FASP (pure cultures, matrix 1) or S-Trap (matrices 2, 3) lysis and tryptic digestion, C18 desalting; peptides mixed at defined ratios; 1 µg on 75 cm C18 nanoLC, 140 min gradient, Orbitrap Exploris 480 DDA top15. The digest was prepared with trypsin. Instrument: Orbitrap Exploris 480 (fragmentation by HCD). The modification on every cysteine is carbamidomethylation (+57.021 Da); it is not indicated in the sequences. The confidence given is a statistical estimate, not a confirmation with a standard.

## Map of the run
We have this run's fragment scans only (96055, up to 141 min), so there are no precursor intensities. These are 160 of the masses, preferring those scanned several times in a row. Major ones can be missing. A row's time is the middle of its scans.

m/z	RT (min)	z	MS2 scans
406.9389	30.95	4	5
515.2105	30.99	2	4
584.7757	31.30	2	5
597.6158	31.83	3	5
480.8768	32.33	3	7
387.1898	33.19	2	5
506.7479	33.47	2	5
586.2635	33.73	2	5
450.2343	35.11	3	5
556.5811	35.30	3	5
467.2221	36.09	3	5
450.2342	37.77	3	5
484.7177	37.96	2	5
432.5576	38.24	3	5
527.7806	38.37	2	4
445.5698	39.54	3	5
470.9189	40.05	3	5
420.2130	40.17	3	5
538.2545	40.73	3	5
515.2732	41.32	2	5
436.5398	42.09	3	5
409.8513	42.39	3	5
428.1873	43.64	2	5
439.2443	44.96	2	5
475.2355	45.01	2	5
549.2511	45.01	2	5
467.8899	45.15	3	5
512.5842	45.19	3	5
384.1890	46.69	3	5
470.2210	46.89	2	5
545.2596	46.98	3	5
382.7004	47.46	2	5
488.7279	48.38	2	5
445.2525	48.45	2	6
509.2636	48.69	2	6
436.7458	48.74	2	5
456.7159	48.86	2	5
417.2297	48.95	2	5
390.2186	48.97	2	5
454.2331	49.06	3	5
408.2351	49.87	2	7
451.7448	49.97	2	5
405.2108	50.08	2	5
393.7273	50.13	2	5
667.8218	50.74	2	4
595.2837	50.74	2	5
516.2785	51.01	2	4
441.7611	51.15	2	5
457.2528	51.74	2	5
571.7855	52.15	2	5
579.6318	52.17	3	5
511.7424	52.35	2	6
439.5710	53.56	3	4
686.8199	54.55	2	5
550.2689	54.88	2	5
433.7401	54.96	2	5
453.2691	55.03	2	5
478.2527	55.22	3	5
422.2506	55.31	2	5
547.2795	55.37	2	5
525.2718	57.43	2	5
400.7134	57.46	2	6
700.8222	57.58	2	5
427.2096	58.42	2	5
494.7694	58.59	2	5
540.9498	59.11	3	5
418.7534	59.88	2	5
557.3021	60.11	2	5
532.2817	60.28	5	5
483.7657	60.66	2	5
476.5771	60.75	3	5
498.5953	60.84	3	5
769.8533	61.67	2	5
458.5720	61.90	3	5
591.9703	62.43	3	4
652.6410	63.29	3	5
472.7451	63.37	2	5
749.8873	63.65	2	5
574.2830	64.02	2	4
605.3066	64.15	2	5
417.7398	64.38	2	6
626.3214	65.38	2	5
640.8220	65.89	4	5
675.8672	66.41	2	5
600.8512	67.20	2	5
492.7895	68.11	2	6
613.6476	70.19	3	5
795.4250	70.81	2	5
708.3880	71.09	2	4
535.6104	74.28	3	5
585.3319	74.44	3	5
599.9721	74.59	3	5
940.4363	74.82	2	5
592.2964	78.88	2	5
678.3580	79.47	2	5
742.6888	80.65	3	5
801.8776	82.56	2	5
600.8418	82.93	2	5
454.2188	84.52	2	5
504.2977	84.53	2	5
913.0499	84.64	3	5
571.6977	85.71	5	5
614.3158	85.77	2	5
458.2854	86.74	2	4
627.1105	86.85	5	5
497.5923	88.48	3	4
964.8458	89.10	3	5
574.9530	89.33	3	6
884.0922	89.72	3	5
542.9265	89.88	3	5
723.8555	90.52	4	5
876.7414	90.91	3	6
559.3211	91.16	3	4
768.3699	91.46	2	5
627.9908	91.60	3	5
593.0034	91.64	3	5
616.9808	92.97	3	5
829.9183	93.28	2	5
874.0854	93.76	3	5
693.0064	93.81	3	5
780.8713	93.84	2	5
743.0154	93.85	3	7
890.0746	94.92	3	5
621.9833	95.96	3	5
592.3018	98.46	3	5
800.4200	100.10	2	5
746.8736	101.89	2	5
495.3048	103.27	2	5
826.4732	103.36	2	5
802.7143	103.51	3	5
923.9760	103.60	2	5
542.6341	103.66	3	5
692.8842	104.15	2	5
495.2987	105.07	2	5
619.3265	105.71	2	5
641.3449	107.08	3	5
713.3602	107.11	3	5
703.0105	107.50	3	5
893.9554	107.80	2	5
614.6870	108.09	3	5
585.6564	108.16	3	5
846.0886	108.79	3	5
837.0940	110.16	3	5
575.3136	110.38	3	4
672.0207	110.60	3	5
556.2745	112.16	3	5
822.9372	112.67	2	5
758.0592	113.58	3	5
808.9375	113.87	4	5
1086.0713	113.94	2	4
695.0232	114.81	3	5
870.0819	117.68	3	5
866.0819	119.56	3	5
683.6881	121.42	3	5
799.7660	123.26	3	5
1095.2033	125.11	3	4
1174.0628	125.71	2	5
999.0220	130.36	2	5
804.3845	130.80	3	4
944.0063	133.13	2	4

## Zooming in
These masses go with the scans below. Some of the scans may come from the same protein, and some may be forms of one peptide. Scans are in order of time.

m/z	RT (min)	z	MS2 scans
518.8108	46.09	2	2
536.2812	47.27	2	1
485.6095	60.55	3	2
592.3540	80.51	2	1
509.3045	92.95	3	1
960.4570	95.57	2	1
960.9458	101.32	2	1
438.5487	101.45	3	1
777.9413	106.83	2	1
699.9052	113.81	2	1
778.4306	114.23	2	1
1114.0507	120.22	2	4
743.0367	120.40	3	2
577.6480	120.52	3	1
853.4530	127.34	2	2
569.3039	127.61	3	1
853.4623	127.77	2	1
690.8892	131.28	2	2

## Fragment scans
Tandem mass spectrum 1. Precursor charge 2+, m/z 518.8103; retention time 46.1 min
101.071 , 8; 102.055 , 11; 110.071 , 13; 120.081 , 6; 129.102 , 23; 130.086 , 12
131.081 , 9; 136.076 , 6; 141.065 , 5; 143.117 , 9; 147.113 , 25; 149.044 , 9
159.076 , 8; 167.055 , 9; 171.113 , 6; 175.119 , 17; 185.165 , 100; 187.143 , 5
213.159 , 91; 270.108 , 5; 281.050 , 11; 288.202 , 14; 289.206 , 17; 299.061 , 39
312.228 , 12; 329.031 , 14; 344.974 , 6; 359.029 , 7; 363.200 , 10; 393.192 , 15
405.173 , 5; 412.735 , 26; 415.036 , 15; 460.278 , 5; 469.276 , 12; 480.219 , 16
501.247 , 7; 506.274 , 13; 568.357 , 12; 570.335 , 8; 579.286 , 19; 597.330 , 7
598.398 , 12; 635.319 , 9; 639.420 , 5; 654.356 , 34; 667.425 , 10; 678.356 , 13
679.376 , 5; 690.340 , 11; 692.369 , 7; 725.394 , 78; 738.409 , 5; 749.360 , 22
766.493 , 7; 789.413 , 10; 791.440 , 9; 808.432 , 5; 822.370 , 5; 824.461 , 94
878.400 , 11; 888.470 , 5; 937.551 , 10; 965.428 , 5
Peptide: VLVAGHDVVK
Est. probability: 0.99
Fragment ions: 147.113 -> y1, 460.278 -> y4, 597.330 -> y5, 654.356 -> y6, 725.394 -> y7, 363.200 -> y7(2+), 824.461 -> y8, 412.735 -> y8(2+), 937.551 -> y9, 469.276 -> y9(2+), 213.159 -> b2, 312.228 -> b3, 692.369 -> b7, 791.440 -> b8, 129.102 -> y1-18, 130.086 -> y1-17, 185.165 -> a2, 143.117 -> int. VA-28, 171.113 -> int. VA, 110.071 -> Imm-H
Likely interfering peptide: ASENELSMR [z=2] - 159.076 -> b2, 175.119 -> y1, 393.192 -> y3, 506.274 -> y4, 635.319 -> y5, 749.360 -> y6, 878.400 -> y7, 965.428 -> y8

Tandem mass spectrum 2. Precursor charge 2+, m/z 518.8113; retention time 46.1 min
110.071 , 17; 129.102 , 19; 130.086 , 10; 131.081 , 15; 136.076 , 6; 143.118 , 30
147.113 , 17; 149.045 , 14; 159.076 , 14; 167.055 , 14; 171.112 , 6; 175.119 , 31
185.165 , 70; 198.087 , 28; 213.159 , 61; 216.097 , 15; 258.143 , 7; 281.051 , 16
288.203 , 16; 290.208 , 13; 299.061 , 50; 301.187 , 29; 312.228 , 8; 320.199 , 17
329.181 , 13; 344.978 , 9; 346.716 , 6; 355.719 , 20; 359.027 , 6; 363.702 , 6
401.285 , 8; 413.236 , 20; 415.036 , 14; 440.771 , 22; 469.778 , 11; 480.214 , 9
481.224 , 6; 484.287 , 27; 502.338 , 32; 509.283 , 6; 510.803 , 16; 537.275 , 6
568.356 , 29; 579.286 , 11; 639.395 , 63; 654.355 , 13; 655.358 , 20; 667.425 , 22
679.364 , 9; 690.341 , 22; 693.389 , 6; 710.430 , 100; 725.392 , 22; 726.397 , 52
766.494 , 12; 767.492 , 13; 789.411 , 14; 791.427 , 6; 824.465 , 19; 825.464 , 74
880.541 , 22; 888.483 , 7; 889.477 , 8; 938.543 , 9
The same precursor as scan 1 and at about the same time. Recurring here: scan 1's b2, b3, y1, y6, y7 and y8.
Peptide: VLVAGHDVVK
Est. probability: 0.99
Fragment ions: 147.113 -> y1, 654.355 -> y6, 725.392 -> y7, 824.465 -> y8, 213.159 -> b2, 312.228 -> b3, 129.102 -> y1-18, 130.086 -> y1-17, 185.165 -> a2, 110.071 -> Imm-H
Likely interfering peptide: RILQGVVVGDKNEK [z=3] - 568.356 -> b5, 667.425 -> b6, 690.341 -> y6, 766.494 -> b7, 789.411 -> y7, 888.483 -> y8

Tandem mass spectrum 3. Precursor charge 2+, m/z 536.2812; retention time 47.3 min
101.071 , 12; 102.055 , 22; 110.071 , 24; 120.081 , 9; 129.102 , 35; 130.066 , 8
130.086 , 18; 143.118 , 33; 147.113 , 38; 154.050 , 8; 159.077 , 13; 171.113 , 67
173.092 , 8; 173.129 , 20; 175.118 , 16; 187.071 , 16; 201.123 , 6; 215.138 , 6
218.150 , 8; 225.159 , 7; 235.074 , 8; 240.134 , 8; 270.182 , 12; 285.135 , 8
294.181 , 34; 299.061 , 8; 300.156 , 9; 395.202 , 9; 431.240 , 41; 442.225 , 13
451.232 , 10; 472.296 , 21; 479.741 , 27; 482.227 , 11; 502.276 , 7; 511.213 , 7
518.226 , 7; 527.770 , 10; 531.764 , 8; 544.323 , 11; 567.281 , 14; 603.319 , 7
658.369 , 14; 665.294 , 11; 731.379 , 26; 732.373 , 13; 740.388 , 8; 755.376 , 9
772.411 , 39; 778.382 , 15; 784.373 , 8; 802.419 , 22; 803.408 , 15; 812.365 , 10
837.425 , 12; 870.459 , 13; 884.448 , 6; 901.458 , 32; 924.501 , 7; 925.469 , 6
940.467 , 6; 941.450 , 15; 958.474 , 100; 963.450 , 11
Peptide: LGENNIHFK
Est. probability: 0.99
Fragment ions: 147.113 -> y1, 294.181 -> y2, 431.240 -> y3, 544.323 -> y4, 658.369 -> y5, 772.411 -> y6, 901.458 -> y7, 451.232 -> y7(2+), 958.474 -> y8, 479.741 -> y8(2+), 171.113 -> b2, 300.156 -> b3, 778.382 -> b7, 129.102 -> y1-18, 130.086 -> y1-17, 442.225 -> y7-18(2+), 940.467 -> y8-18, 941.450 -> y8-17, 511.213 -> b5-17, 143.118 -> a2, 527.770 -> precursor-17(2+), 159.077 -> int. GE-28, 187.071 -> int. GE, 285.135 -> int. HF, 102.055 -> Imm-E, 110.071 -> Imm-H, 120.081 -> Imm-F

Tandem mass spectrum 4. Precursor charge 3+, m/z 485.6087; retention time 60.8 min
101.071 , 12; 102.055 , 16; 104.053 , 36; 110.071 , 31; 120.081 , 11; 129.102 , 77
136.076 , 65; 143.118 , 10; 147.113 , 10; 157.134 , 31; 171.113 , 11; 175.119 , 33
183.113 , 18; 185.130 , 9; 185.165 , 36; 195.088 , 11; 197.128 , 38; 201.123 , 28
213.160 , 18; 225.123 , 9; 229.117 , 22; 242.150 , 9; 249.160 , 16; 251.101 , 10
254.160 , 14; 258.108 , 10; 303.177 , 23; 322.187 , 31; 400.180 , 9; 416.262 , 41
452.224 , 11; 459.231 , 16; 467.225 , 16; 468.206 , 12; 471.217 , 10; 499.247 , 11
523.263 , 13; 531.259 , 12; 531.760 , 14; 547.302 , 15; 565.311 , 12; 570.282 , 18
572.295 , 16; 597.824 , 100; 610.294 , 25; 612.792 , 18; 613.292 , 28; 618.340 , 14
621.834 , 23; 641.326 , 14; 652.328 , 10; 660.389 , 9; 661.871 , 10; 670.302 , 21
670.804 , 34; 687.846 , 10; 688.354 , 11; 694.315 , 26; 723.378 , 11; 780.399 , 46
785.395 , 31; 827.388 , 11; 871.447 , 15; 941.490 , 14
Compared with scan 1, the neutral mass is about 418.20 Da heavier. Recurring here: scan 1's b2. Shifted by that mass, divided by the ion's charge: that scan's y1 to 565.311 (y4 here), y7(2+) to 572.295 (y10(2+) here), y8(2+) to 621.834 (y11(2+) here).
Peptide: VLVAGHDVVKDFR
Est. probability: 0.90
Fragment ions: 175.119 -> y1, 322.187 -> y2, 565.311 -> y4, 572.295 -> y10(2+), 621.834 -> y11(2+), 213.160 -> b2, 547.302 -> y4-18, 185.165 -> a2, 110.071 -> Imm-H, 120.081 -> Imm-F
Likely interfering peptide: LDYSGHGLSGGSFR [z=3] - 229.117 -> b2, 523.263 -> y5, 610.294 -> y6, 723.378 -> y7, 780.399 -> y8

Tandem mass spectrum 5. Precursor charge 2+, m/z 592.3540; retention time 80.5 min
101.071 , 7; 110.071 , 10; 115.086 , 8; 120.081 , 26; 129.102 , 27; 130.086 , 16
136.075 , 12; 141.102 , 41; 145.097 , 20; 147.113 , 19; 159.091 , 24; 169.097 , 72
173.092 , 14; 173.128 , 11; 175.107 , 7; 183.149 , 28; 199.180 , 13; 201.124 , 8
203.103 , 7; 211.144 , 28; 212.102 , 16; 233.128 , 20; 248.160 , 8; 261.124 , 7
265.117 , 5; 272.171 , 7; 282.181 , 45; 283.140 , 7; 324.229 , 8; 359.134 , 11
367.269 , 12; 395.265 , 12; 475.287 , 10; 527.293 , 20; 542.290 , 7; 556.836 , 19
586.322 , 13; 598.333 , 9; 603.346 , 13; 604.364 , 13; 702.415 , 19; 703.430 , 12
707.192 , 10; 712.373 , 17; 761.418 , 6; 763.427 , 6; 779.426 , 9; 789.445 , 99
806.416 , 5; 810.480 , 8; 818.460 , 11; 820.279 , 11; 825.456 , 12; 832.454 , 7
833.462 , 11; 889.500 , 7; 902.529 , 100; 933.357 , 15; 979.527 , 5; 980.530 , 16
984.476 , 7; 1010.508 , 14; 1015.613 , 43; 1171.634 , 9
Peptide: APIISVQNLTK
Est. probability: 0.99
Fragment ions: 147.113 -> y1, 248.160 -> y2, 475.287 -> y4, 603.346 -> y5, 702.415 -> y6, 789.445 -> y7, 902.529 -> y8, 1015.613 -> y9, 556.836 -> y10(2+), 169.097 -> b2, 282.181 -> b3, 395.265 -> b4, 129.102 -> y1-18, 130.086 -> y1-17, 586.322 -> y5-17, 141.102 -> a2, 367.269 -> a4, 173.128 -> int. IS-28, 183.149 -> int. PI-28, 201.124 -> int. IS, 211.144 -> int. PI, 324.229 -> int. PII, 101.071 -> Imm-Q

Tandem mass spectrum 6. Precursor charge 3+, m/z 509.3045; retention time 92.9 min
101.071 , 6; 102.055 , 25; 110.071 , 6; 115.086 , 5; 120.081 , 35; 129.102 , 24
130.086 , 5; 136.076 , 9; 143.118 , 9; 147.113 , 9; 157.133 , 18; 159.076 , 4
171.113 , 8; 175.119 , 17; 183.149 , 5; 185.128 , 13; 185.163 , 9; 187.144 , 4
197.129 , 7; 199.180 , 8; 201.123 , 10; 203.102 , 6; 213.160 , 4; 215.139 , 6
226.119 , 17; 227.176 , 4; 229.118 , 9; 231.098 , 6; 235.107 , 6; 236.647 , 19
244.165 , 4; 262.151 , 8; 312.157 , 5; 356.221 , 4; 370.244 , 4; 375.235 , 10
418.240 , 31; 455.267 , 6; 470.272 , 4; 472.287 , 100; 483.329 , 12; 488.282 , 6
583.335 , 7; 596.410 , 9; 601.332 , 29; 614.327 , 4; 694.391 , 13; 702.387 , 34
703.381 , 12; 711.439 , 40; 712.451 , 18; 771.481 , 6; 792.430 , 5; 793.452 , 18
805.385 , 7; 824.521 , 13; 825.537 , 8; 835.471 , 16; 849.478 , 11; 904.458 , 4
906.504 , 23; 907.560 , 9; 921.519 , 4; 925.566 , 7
Peptide: KQLILDLTEPLSR
Est. probability: 0.99
Fragment ions: 175.119 -> y1, 262.151 -> y2, 375.235 -> y3, 472.287 -> y4, 236.647 -> y4(2+), 601.332 -> y5, 370.244 -> b3, 483.329 -> b4, 596.410 -> b5, 711.439 -> b6, 356.221 -> b6(2+), 824.521 -> b7, 925.566 -> b8, 455.267 -> y4-17, 120.081 -> b2-18(2+), 907.560 -> b8-18, 187.144 -> int. LT-28, 197.129 -> int. LT-18, 199.180 -> int. LI-28, 201.123 -> int. LS, 203.102 -> int. TE-28, 215.139 -> int. LT, 227.176 -> int. LI, 229.118 -> int. LD, 231.098 -> int. TE, 101.071 -> Imm-Q, 102.055 -> Imm-E

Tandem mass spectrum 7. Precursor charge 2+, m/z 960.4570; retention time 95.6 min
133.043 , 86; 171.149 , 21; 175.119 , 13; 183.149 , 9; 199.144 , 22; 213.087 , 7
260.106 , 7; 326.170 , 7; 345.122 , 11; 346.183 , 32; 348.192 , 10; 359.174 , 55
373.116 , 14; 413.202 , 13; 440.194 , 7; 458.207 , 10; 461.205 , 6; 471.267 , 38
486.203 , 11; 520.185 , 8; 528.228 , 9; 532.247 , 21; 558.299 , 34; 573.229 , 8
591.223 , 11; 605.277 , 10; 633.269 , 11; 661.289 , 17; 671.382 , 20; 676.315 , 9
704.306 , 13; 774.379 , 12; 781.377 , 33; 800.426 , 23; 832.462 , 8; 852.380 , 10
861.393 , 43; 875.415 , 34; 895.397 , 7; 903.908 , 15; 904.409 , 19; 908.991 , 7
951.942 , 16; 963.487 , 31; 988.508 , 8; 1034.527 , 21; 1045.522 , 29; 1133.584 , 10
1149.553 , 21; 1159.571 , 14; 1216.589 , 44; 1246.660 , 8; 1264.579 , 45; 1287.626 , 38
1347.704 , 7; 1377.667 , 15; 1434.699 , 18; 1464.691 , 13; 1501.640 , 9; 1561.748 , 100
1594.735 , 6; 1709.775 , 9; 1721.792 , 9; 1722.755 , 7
Peptide: LPDCFAGNGLTLEADGNR
Est. probability: 0.90
Fragment ions: 175.119 -> y1, 346.183 -> y3, 461.205 -> y4, 532.247 -> y5, 661.289 -> y6, 774.379 -> y7, 875.415 -> y8, 988.508 -> y9, 1045.522 -> y10, 1159.571 -> y11, 1216.589 -> y12, 1287.626 -> y13, 1434.699 -> y14, 1594.735 -> y15, 903.908 -> y17(2+), 326.170 -> b3, 486.203 -> b4, 633.269 -> b5, 704.306 -> b6, 895.397 -> y17-17(2+), 183.149 -> a2, 458.207 -> a4, 605.277 -> a5, 676.315 -> a6, 951.942 -> precursor-17(2+), 373.116 -> int. PDC, 520.185 -> int. PDCF, 591.223 -> int. PDCFA, 133.043 -> Imm-C(cam), 904.409 -> y17(2+) isotope
Likely interfering peptide: VVCPSLDDAYELSPAGAR [z=2] - 199.144 -> b2, 359.174 -> b3, 471.267 -> y5, 558.299 -> y6, 671.382 -> y7, 800.426 -> y8, 963.487 -> y9, 1034.527 -> y10, 1149.553 -> y11, 1264.579 -> y12, 1377.667 -> y13, 1464.691 -> y14, 1561.748 -> y15

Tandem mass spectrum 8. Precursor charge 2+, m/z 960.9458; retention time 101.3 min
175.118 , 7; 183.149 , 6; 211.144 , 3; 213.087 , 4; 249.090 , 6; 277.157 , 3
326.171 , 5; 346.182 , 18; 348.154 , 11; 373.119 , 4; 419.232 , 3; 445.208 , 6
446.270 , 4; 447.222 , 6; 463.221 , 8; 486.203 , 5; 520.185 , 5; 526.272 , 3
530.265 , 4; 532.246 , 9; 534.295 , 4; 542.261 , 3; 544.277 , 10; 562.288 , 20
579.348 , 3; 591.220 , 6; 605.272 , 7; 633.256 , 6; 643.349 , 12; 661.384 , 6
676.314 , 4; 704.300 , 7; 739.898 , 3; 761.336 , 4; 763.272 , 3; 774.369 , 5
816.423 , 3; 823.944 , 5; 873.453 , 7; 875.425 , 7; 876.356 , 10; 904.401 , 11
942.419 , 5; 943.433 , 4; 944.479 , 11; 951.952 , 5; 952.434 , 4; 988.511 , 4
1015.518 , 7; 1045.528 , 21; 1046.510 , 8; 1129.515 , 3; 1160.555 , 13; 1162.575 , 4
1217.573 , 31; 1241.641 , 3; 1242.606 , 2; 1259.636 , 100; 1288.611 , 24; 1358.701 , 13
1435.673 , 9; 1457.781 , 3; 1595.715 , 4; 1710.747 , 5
Relative to scan 7, the neutral mass is about 0.98 Da heavier. Recurring here: scan 7's b6, y1, y3, y5, y7, y8, y9 and y10. Moved by the same mass: scan 7's y11 to 1160.555, y12 to 1217.573, y13 to 1288.611, y14 to 1435.673, y15 to 1595.715.
Peptide: LPDCFAGN(deam)GLTLEADGNR
Est. probability: 0.99
Fragment ions: 175.118 -> y1, 346.182 -> y3, 532.246 -> y5, 774.369 -> y7, 875.425 -> y8, 988.511 -> y9, 1045.528 -> y10, 1160.555 -> y11, 1217.573 -> y12, 1288.611 -> y13, 1435.673 -> y14, 1595.715 -> y15, 1710.747 -> y16, 904.401 -> y17(2+), 211.144 -> b2, 326.171 -> b3, 486.203 -> b4, 704.300 -> b6, 761.336 -> b7, 876.356 -> b8, 1129.515 -> b11-18, 1242.606 -> b12-18, 183.149 -> a2, 676.314 -> a6, 951.952 -> precursor-18(2+), 952.434 -> precursor-17(2+), 213.087 -> int. PD, 373.119 -> int. PDC, 520.185 -> int. PDCF, 591.220 -> int. PDCFA

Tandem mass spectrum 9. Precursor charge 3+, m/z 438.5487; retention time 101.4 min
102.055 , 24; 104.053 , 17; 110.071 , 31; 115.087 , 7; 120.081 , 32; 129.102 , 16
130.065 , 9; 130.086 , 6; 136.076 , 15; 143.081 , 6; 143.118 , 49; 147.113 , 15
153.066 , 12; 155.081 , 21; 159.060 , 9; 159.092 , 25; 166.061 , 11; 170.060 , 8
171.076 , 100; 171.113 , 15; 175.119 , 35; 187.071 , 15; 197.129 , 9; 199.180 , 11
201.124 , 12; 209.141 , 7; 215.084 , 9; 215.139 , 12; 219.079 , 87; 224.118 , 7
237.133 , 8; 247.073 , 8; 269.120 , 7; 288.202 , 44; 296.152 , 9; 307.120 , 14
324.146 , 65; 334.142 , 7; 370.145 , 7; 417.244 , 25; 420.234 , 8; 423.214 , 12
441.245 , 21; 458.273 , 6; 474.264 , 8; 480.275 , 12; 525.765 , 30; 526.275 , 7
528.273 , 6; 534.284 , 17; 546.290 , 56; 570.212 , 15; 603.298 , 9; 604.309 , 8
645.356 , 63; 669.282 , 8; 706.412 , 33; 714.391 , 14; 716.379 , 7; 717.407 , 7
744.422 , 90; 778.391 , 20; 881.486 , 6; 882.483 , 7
Peptide: DMWHVVEELR
Est. probability: 0.99
Fragment ions: 175.119 -> y1, 288.202 -> y2, 417.244 -> y3, 546.290 -> y4, 645.356 -> y5, 744.422 -> y6, 881.486 -> y7, 441.245 -> y7(2+), 534.284 -> y8(2+), 247.073 -> b2, 570.212 -> b4, 669.282 -> b5, 528.273 -> y4-18, 525.765 -> y8-17(2+), 219.079 -> a2, 209.141 -> int. HV-28, 237.133 -> int. HV, 296.152 -> int. WH-28, 324.146 -> int. WH, 423.214 -> int. WHV, 102.055 -> Imm-E, 104.053 -> Imm-M, 110.071 -> Imm-H, 159.092 -> Imm-W

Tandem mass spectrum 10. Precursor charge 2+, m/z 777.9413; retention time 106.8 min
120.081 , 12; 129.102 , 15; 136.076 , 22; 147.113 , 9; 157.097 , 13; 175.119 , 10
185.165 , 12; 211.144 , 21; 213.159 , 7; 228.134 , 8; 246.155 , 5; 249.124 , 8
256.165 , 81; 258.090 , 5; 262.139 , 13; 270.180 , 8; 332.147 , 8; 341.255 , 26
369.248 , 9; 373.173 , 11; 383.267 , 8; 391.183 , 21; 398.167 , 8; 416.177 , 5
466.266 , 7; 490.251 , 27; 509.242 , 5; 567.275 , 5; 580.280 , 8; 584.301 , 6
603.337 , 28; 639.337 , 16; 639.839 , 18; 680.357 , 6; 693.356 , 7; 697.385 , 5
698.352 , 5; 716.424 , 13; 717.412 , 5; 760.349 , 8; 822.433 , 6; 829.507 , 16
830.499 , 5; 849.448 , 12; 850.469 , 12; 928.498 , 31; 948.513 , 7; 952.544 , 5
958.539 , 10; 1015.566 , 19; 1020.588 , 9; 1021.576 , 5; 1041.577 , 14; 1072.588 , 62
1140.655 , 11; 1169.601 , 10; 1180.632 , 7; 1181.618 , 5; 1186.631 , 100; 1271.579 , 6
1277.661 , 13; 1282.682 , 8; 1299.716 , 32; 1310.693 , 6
Peptide: VGVINGGELLLVEDK
Est. probability: 0.99
Fragment ions: 147.113 -> y1, 262.139 -> y2, 391.183 -> y3, 490.251 -> y4, 603.337 -> y5, 716.424 -> y6, 829.507 -> y7, 958.539 -> y8, 1015.566 -> y9, 1072.588 -> y10, 1186.631 -> y11, 1299.716 -> y12, 157.097 -> b2, 256.165 -> b3, 369.248 -> b4, 952.544 -> b10, 373.173 -> y3-18, 1169.601 -> y11-17, 1282.682 -> y12-17, 466.266 -> b5-17, 822.433 -> b9-17, 129.102 -> a2, 341.255 -> a4, 185.165 -> int. VI-28, 213.159 -> int. VI, 228.134 -> int. IN, 270.180 -> int. GVI

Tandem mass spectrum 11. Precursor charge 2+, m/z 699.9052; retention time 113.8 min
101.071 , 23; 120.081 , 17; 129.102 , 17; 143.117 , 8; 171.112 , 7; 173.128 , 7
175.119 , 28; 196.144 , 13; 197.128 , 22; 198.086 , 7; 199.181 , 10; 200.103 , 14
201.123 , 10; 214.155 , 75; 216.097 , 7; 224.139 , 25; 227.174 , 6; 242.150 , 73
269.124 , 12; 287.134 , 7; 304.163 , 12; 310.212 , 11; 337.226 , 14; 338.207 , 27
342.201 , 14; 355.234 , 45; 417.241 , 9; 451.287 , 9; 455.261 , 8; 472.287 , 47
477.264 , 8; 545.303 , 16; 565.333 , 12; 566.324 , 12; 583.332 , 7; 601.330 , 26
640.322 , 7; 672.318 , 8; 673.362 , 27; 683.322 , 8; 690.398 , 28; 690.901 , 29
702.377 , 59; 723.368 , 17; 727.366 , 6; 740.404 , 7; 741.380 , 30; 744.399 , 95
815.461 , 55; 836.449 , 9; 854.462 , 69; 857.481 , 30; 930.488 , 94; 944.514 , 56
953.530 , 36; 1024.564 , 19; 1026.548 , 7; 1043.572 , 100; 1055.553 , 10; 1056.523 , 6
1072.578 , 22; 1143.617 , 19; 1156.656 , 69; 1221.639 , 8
Peptide: QLILDLTEPLSR via the M+1 peak
Est. probability: 0.99
Fragment ions: 175.119 -> y1, 472.287 -> y4, 601.330 -> y5, 702.377 -> y6, 815.461 -> y7, 930.488 -> y8, 1043.572 -> y9, 1156.656 -> y10, 242.150 -> b2, 355.234 -> b3, 455.261 -> y4-17, 1026.548 -> y9-17, 224.139 -> b2-18, 337.226 -> b3-18, 338.207 -> b3-17, 451.287 -> b4-17, 565.333 -> b5-18, 101.071 -> a1, 214.155 -> a2, 690.398 -> precursor-18(2+), 173.128 -> int. LS-28, 199.181 -> int. LI-28, 201.123 -> int. LS, 227.174 -> int. LI, 342.201 -> int. ILD, 690.901 -> precursor-18(2+) isotope

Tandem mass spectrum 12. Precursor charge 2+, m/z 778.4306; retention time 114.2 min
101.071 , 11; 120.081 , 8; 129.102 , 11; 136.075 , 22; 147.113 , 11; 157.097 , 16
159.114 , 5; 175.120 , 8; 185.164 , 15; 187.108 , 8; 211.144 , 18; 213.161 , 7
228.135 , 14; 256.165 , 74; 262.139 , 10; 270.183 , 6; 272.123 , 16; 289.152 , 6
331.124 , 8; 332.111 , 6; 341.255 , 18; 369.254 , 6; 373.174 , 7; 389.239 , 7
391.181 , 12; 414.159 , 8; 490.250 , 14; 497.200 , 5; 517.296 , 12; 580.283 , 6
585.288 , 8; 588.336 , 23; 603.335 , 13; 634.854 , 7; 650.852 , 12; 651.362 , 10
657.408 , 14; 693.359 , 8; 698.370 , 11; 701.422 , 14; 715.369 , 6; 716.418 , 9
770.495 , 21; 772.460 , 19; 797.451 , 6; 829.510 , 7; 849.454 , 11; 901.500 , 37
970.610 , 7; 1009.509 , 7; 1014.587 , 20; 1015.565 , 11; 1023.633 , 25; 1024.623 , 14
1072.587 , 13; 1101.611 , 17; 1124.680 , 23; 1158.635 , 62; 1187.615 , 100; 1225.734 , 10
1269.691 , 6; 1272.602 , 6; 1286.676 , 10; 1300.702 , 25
Relative to scan 10, the neutral mass is about 0.98 Da heavier. Shared peaks include that scan's y1, y2, y3, y4, y5, y6, y9 and y10. Moved by the same mass: that scan's y11 to 1187.615, y12 to 1300.702.
Peptide: VGVIN(deam)GGELLLVEDK
Est. probability: 0.99
Fragment ions: 147.113 -> y1, 262.139 -> y2, 391.181 -> y3, 490.250 -> y4, 603.335 -> y5, 716.418 -> y6, 1015.565 -> y9, 1072.587 -> y10, 1187.615 -> y11, 1300.702 -> y12, 650.852 -> y12(2+), 157.097 -> b2, 256.165 -> b3, 373.174 -> y3-18, 129.102 -> a2, 270.183 -> int. GVI

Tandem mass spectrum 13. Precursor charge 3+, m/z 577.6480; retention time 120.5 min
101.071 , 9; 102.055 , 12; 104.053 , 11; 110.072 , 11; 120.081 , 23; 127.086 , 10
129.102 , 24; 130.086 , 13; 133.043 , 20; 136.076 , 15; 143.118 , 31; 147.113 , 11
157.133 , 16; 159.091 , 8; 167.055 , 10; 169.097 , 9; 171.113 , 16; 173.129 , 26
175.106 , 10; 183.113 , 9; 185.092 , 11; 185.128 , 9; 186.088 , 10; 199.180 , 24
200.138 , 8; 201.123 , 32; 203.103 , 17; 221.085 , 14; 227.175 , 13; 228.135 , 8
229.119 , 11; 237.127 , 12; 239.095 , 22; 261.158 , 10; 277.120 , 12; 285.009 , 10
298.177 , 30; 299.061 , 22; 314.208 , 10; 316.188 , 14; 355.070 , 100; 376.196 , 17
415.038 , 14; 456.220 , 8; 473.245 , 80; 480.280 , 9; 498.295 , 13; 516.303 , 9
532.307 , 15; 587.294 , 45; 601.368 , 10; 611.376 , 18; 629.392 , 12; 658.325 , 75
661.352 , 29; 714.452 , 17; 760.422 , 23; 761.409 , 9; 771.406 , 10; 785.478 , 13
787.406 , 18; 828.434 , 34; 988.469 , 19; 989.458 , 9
Peptide: TTLISIICGIANPSGGR via the M+1 peak
Est. probability: 0.99
Fragment ions: 376.196 -> y4, 473.245 -> y5, 237.127 -> y5(2+), 587.294 -> y6, 658.325 -> y7, 771.406 -> y8, 828.434 -> y9, 988.469 -> y10, 203.103 -> b2, 316.188 -> b3, 516.303 -> b5, 629.392 -> b6, 456.220 -> y5-17, 185.092 -> b2-18, 298.177 -> b3-18, 498.295 -> b5-18, 611.376 -> b6-18, 175.106 -> a2, 314.208 -> int. LIS, 133.043 -> Imm-C(cam)

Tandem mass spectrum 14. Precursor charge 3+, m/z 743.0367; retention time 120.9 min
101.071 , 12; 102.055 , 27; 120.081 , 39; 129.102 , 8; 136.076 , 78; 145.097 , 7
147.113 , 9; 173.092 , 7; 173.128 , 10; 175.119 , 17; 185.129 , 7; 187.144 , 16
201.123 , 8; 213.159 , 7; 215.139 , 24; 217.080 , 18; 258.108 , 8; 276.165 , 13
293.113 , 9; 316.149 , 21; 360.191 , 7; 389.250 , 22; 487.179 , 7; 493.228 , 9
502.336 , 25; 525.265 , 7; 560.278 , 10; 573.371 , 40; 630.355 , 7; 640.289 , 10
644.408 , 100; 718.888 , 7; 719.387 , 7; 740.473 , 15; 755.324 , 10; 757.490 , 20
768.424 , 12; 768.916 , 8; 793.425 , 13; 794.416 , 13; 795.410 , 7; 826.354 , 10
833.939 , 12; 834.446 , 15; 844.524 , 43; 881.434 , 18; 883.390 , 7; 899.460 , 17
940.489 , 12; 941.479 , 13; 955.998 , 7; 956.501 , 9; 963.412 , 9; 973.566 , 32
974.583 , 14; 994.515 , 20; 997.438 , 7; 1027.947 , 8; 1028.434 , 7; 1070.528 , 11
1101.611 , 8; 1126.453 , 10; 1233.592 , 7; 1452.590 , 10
Peptide: LTYDFDAGNEQESIAALLTR
Est. probability: 0.99
Fragment ions: 175.119 -> y1, 276.165 -> y2, 389.250 -> y3, 502.336 -> y4, 573.371 -> y5, 644.408 -> y6, 757.490 -> y7, 844.524 -> y8, 973.566 -> y9, 1101.611 -> y10, 794.416 -> y15(2+), 215.139 -> b2, 493.228 -> b4, 640.289 -> b5, 755.324 -> b6, 826.354 -> b7, 883.390 -> b8, 997.438 -> b9, 1126.453 -> b10, 740.473 -> y7-17, 360.191 -> b3-18, 1452.590 -> b13-18, 187.144 -> a2, 173.128 -> int. SI-28, 185.129 -> int. IA, 201.123 -> int. SI, 217.080 -> int. ES, 258.108 -> int. EQ, 101.071 -> Imm-Q, 102.055 -> Imm-E, 120.081 -> Imm-F, 136.076 -> Imm-Y

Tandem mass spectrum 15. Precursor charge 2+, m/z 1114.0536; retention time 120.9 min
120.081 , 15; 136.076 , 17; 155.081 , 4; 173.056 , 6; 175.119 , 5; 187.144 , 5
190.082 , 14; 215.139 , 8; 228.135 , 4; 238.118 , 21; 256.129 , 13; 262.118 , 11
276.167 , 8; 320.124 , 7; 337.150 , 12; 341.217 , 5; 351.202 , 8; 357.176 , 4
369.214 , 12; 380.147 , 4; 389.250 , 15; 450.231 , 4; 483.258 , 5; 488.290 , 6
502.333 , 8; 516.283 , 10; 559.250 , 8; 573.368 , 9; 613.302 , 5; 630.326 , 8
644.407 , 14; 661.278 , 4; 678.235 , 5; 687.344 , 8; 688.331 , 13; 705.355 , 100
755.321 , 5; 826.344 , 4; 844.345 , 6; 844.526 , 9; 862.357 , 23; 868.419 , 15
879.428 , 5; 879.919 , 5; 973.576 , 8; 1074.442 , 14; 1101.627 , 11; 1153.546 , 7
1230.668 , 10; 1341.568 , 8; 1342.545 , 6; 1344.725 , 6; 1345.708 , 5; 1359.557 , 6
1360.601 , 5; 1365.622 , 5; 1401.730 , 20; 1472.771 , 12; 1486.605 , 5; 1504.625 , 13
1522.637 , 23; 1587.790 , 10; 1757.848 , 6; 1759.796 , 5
The same neutral mass as scan 14, in a different charge state and at about the same time. Recurring here: scan 14's y2, y3, y4, y5, y6, y8, y9 and y10.
Peptide: LTYDFDAGNEQESIAALLTR
Est. probability: 0.99
Fragment ions: 175.119 -> y1, 276.167 -> y2, 389.250 -> y3, 502.333 -> y4, 573.368 -> y5, 644.407 -> y6, 844.526 -> y8, 973.576 -> y9, 1101.627 -> y10, 1230.668 -> y11, 1344.725 -> y12, 1401.730 -> y13, 1472.771 -> y14, 1587.790 -> y15, 215.139 -> b2, 755.321 -> b6, 187.144 -> a2, 380.147 -> int. TYD, 120.081 -> Imm-F, 136.076 -> Imm-Y
Likely interfering peptide: ALGEGMSTDPDPSTYPGTLFNG [z=2] - 190.082 -> y2, 337.150 -> y3, 450.231 -> y4, 559.250 -> b6, 705.355 -> y7, 862.357 -> b9, 868.419 -> y8, 1074.442 -> b11, 1153.546 -> y11, 1365.622 -> y13, 1522.637 -> b15

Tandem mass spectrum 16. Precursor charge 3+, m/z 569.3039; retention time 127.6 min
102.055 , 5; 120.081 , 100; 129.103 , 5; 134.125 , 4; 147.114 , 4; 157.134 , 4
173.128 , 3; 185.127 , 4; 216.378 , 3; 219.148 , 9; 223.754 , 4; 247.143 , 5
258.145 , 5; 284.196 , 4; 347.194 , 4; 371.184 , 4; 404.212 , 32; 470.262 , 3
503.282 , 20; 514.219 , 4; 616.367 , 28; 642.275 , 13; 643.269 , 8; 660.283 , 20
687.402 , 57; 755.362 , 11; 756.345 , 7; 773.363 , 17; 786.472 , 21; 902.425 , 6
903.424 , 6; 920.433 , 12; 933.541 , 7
Peptide: QSSLEDIFVALVGAEK
Est. probability: 0.99
Fragment ions: 147.114 -> y1, 347.194 -> y3, 404.212 -> y4, 503.282 -> y5, 616.367 -> y6, 687.402 -> y7, 786.472 -> y8, 933.541 -> y9, 660.283 -> b6, 773.363 -> b7, 920.433 -> b8, 129.103 -> y1-18, 258.145 -> y2-18, 642.275 -> b6-18, 755.362 -> b7-18, 756.345 -> b7-17, 902.425 -> b8-18, 157.134 -> int. AL-28, 185.127 -> int. AL, 219.148 -> int. FV-28, 247.143 -> int. FV, 284.196 -> int. VAL, 102.055 -> Imm-E, 120.081 -> Imm-F, 903.424 -> b8-18 isotope

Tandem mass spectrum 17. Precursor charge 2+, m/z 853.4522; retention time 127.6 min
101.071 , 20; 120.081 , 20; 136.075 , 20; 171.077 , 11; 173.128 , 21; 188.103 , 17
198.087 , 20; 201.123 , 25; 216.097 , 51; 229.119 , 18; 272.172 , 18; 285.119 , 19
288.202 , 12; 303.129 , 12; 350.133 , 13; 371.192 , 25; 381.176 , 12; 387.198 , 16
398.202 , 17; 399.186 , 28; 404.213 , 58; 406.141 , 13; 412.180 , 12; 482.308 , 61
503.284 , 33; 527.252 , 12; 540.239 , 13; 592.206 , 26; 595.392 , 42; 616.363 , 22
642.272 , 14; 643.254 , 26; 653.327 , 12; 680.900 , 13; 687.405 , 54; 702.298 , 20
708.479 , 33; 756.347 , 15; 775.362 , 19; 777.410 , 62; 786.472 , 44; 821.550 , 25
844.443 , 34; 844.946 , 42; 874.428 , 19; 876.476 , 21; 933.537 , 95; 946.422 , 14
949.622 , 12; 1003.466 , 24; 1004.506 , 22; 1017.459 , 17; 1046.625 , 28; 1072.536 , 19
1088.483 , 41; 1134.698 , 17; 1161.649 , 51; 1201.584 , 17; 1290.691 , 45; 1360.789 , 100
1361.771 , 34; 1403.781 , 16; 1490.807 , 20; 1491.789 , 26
Same neutral mass as scan 16, at another charge and at about the same time. The peaks in common include scan 16's y4, y5, y6, y7, y8 and y9.
Peptide: QSSLEDIFVALVGAEK
Est. probability: 0.99
Fragment ions: 404.213 -> y4, 503.284 -> y5, 616.363 -> y6, 687.405 -> y7, 786.472 -> y8, 933.537 -> y9, 1046.625 -> y10, 1161.649 -> y11, 1290.691 -> y12, 1403.781 -> y13, 1490.807 -> y14, 216.097 -> b2, 303.129 -> b3, 198.087 -> b2-18, 285.119 -> b3-18, 398.202 -> b4-18, 399.186 -> b4-17, 527.252 -> b5-18, 642.272 -> b6-18, 643.254 -> b6-17, 756.347 -> b7-17, 1072.536 -> b10-18, 101.071 -> a1, 188.103 -> a2, 844.443 -> precursor-18(2+), 844.946 -> precursor-17(2+), 173.128 -> int. SL-28, 201.123 -> int. SL, 229.119 -> int. DI, 120.081 -> Imm-F

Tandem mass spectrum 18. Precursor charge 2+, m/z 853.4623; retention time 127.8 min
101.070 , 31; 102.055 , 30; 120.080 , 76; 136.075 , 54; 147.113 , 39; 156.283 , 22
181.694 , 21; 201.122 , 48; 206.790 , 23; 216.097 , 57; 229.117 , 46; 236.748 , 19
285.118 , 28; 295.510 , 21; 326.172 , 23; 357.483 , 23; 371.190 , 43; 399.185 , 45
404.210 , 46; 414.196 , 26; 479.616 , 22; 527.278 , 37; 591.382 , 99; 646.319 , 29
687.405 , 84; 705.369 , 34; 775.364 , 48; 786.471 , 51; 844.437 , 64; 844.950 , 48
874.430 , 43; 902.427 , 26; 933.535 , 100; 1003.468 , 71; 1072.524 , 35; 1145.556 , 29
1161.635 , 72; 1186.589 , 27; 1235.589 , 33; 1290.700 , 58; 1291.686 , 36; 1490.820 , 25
The same neutral mass as scan 16, at another charge and at about the same time. Recurring here: scan 16's y1, y4, y7, y8 and y9.
Peptide: QSSLEDIFVALVGAEK
Est. probability: 0.90
Fragment ions: 147.113 -> y1, 404.210 -> y4, 687.405 -> y7, 786.471 -> y8, 933.535 -> y9, 1161.635 -> y11, 1290.700 -> y12, 1490.820 -> y14, 216.097 -> b2, 285.118 -> b3-18, 399.185 -> b4-17, 902.427 -> b8-18, 1072.524 -> b10-18, 1186.589 -> b11-17, 101.070 -> a1, 844.437 -> precursor-18(2+), 844.950 -> precursor-17(2+), 201.122 -> int. SL, 229.117 -> int. DI, 102.055 -> Imm-E, 120.080 -> Imm-F

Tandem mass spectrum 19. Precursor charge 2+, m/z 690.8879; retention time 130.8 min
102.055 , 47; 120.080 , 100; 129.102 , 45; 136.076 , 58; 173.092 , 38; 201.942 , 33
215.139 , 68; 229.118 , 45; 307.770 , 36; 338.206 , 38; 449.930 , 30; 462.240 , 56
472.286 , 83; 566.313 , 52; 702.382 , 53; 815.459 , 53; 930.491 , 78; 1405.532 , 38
Against scan 6, the neutral mass is about 145.13 Da lighter. Shared peaks include scan 6's y4. Moved by the same mass: that scan's b4 to 338.206 (b3 here), b6 to 566.313 (b5 here).
Peptide: (pyro)-QLILDLTEPLSR
Est. probability: 0.90
Fragment ions: 472.286 -> y4, 702.382 -> y6, 815.459 -> y7, 930.491 -> y8, 338.206 -> b3, 566.313 -> b5, 102.055 -> Imm-E

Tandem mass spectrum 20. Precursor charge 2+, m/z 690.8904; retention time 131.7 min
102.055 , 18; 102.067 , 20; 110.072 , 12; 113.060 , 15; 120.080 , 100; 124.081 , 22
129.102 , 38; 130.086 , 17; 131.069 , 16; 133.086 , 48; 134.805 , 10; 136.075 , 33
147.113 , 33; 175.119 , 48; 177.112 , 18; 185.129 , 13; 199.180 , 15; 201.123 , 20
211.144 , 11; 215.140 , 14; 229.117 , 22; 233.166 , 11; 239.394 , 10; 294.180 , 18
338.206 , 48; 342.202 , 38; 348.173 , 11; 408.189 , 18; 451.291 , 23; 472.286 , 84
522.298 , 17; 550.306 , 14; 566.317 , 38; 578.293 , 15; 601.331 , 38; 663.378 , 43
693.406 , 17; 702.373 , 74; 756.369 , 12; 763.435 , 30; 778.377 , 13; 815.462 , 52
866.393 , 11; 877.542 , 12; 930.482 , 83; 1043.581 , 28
The same precursor as scan 19. Shared peaks include that scan's b3, b5, y4, y6, y7 and y8.
Peptide: (pyro)-QLILDLTEPLSR
Est. probability: 0.99
Fragment ions: 175.119 -> y1, 472.286 -> y4, 601.331 -> y5, 702.373 -> y6, 815.462 -> y7, 930.482 -> y8, 1043.581 -> y9, 338.206 -> b3, 451.291 -> b4, 566.317 -> b5, 201.123 -> int. LS, 211.144 -> int. PL, 215.140 -> int. LT, 229.117 -> int. LD, 342.202 -> int. ILD, 102.055 -> Imm-E

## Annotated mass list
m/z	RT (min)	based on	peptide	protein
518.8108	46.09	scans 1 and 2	VLVAGHDVVK	ATP-binding component of ABC transporter (Q1MFJ7)
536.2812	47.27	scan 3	LGENNIHFK	ATP-binding component of ABC transporter (Q1MFJ7)
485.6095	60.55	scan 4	VLVAGHDVVKDFR	ATP-binding component of ABC transporter (Q1MFJ7)
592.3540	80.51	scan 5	APIISVQNLTK	ATP-binding component of ABC transporter (Q1MFJ7)
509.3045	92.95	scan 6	KQLILDLTEPLSR	ATP-binding component of ABC transporter (Q1MFJ7)
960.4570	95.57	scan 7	LPDCFAGNGLTLEADGNR	ATP-binding component of ABC transporter (Q1MFJ7)
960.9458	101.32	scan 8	LPDCFAGN(deam)GLTLEADGNR	ATP-binding component of ABC transporter (Q1MFJ7)
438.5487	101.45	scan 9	DMWHVVEELR	ATP-binding component of ABC transporter (Q1MFJ7)
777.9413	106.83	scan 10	VGVINGGELLLVEDK	ATP-binding component of ABC transporter (Q1MFJ7)
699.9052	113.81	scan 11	QLILDLTEPLSR via the M+1 peak	ATP-binding component of ABC transporter (Q1MFJ7)
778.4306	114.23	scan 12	VGVIN(deam)GGELLLVEDK	ATP-binding component of ABC transporter (Q1MFJ7)
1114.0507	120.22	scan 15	LTYDFDAGNEQESIAALLTR	ATP-binding component of ABC transporter (Q1MFJ7)
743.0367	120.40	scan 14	LTYDFDAGNEQESIAALLTR	ATP-binding component of ABC transporter (Q1MFJ7)
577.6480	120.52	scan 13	TTLISIICGIANPSGGR via the M+1 peak	ATP-binding component of ABC transporter (Q1MFJ7)
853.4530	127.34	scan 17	QSSLEDIFVALVGAEK	ATP-binding component of ABC transporter (Q1MFJ7)
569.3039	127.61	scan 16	QSSLEDIFVALVGAEK	ATP-binding component of ABC transporter (Q1MFJ7)
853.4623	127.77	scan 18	QSSLEDIFVALVGAEK	ATP-binding component of ABC transporter (Q1MFJ7)
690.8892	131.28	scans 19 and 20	(pyro)-QLILDLTEPLSR	ATP-binding component of ABC transporter (Q1MFJ7)

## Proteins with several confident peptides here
- Scans 1, 2, 3, 4, 5, 6, 7, 8, 9, 10, 11, 12, 13, 14, 15, 16, 17, 18, 19 and 20: 12 peptides of ATP-binding component of ABC transporter (RL2787, Q1MFJ7, Rhizobium johnstonii). These scans cover residues 2-12, 45-74, 172-181, 204-218, 228-287 and 293-308 of its 308 residues.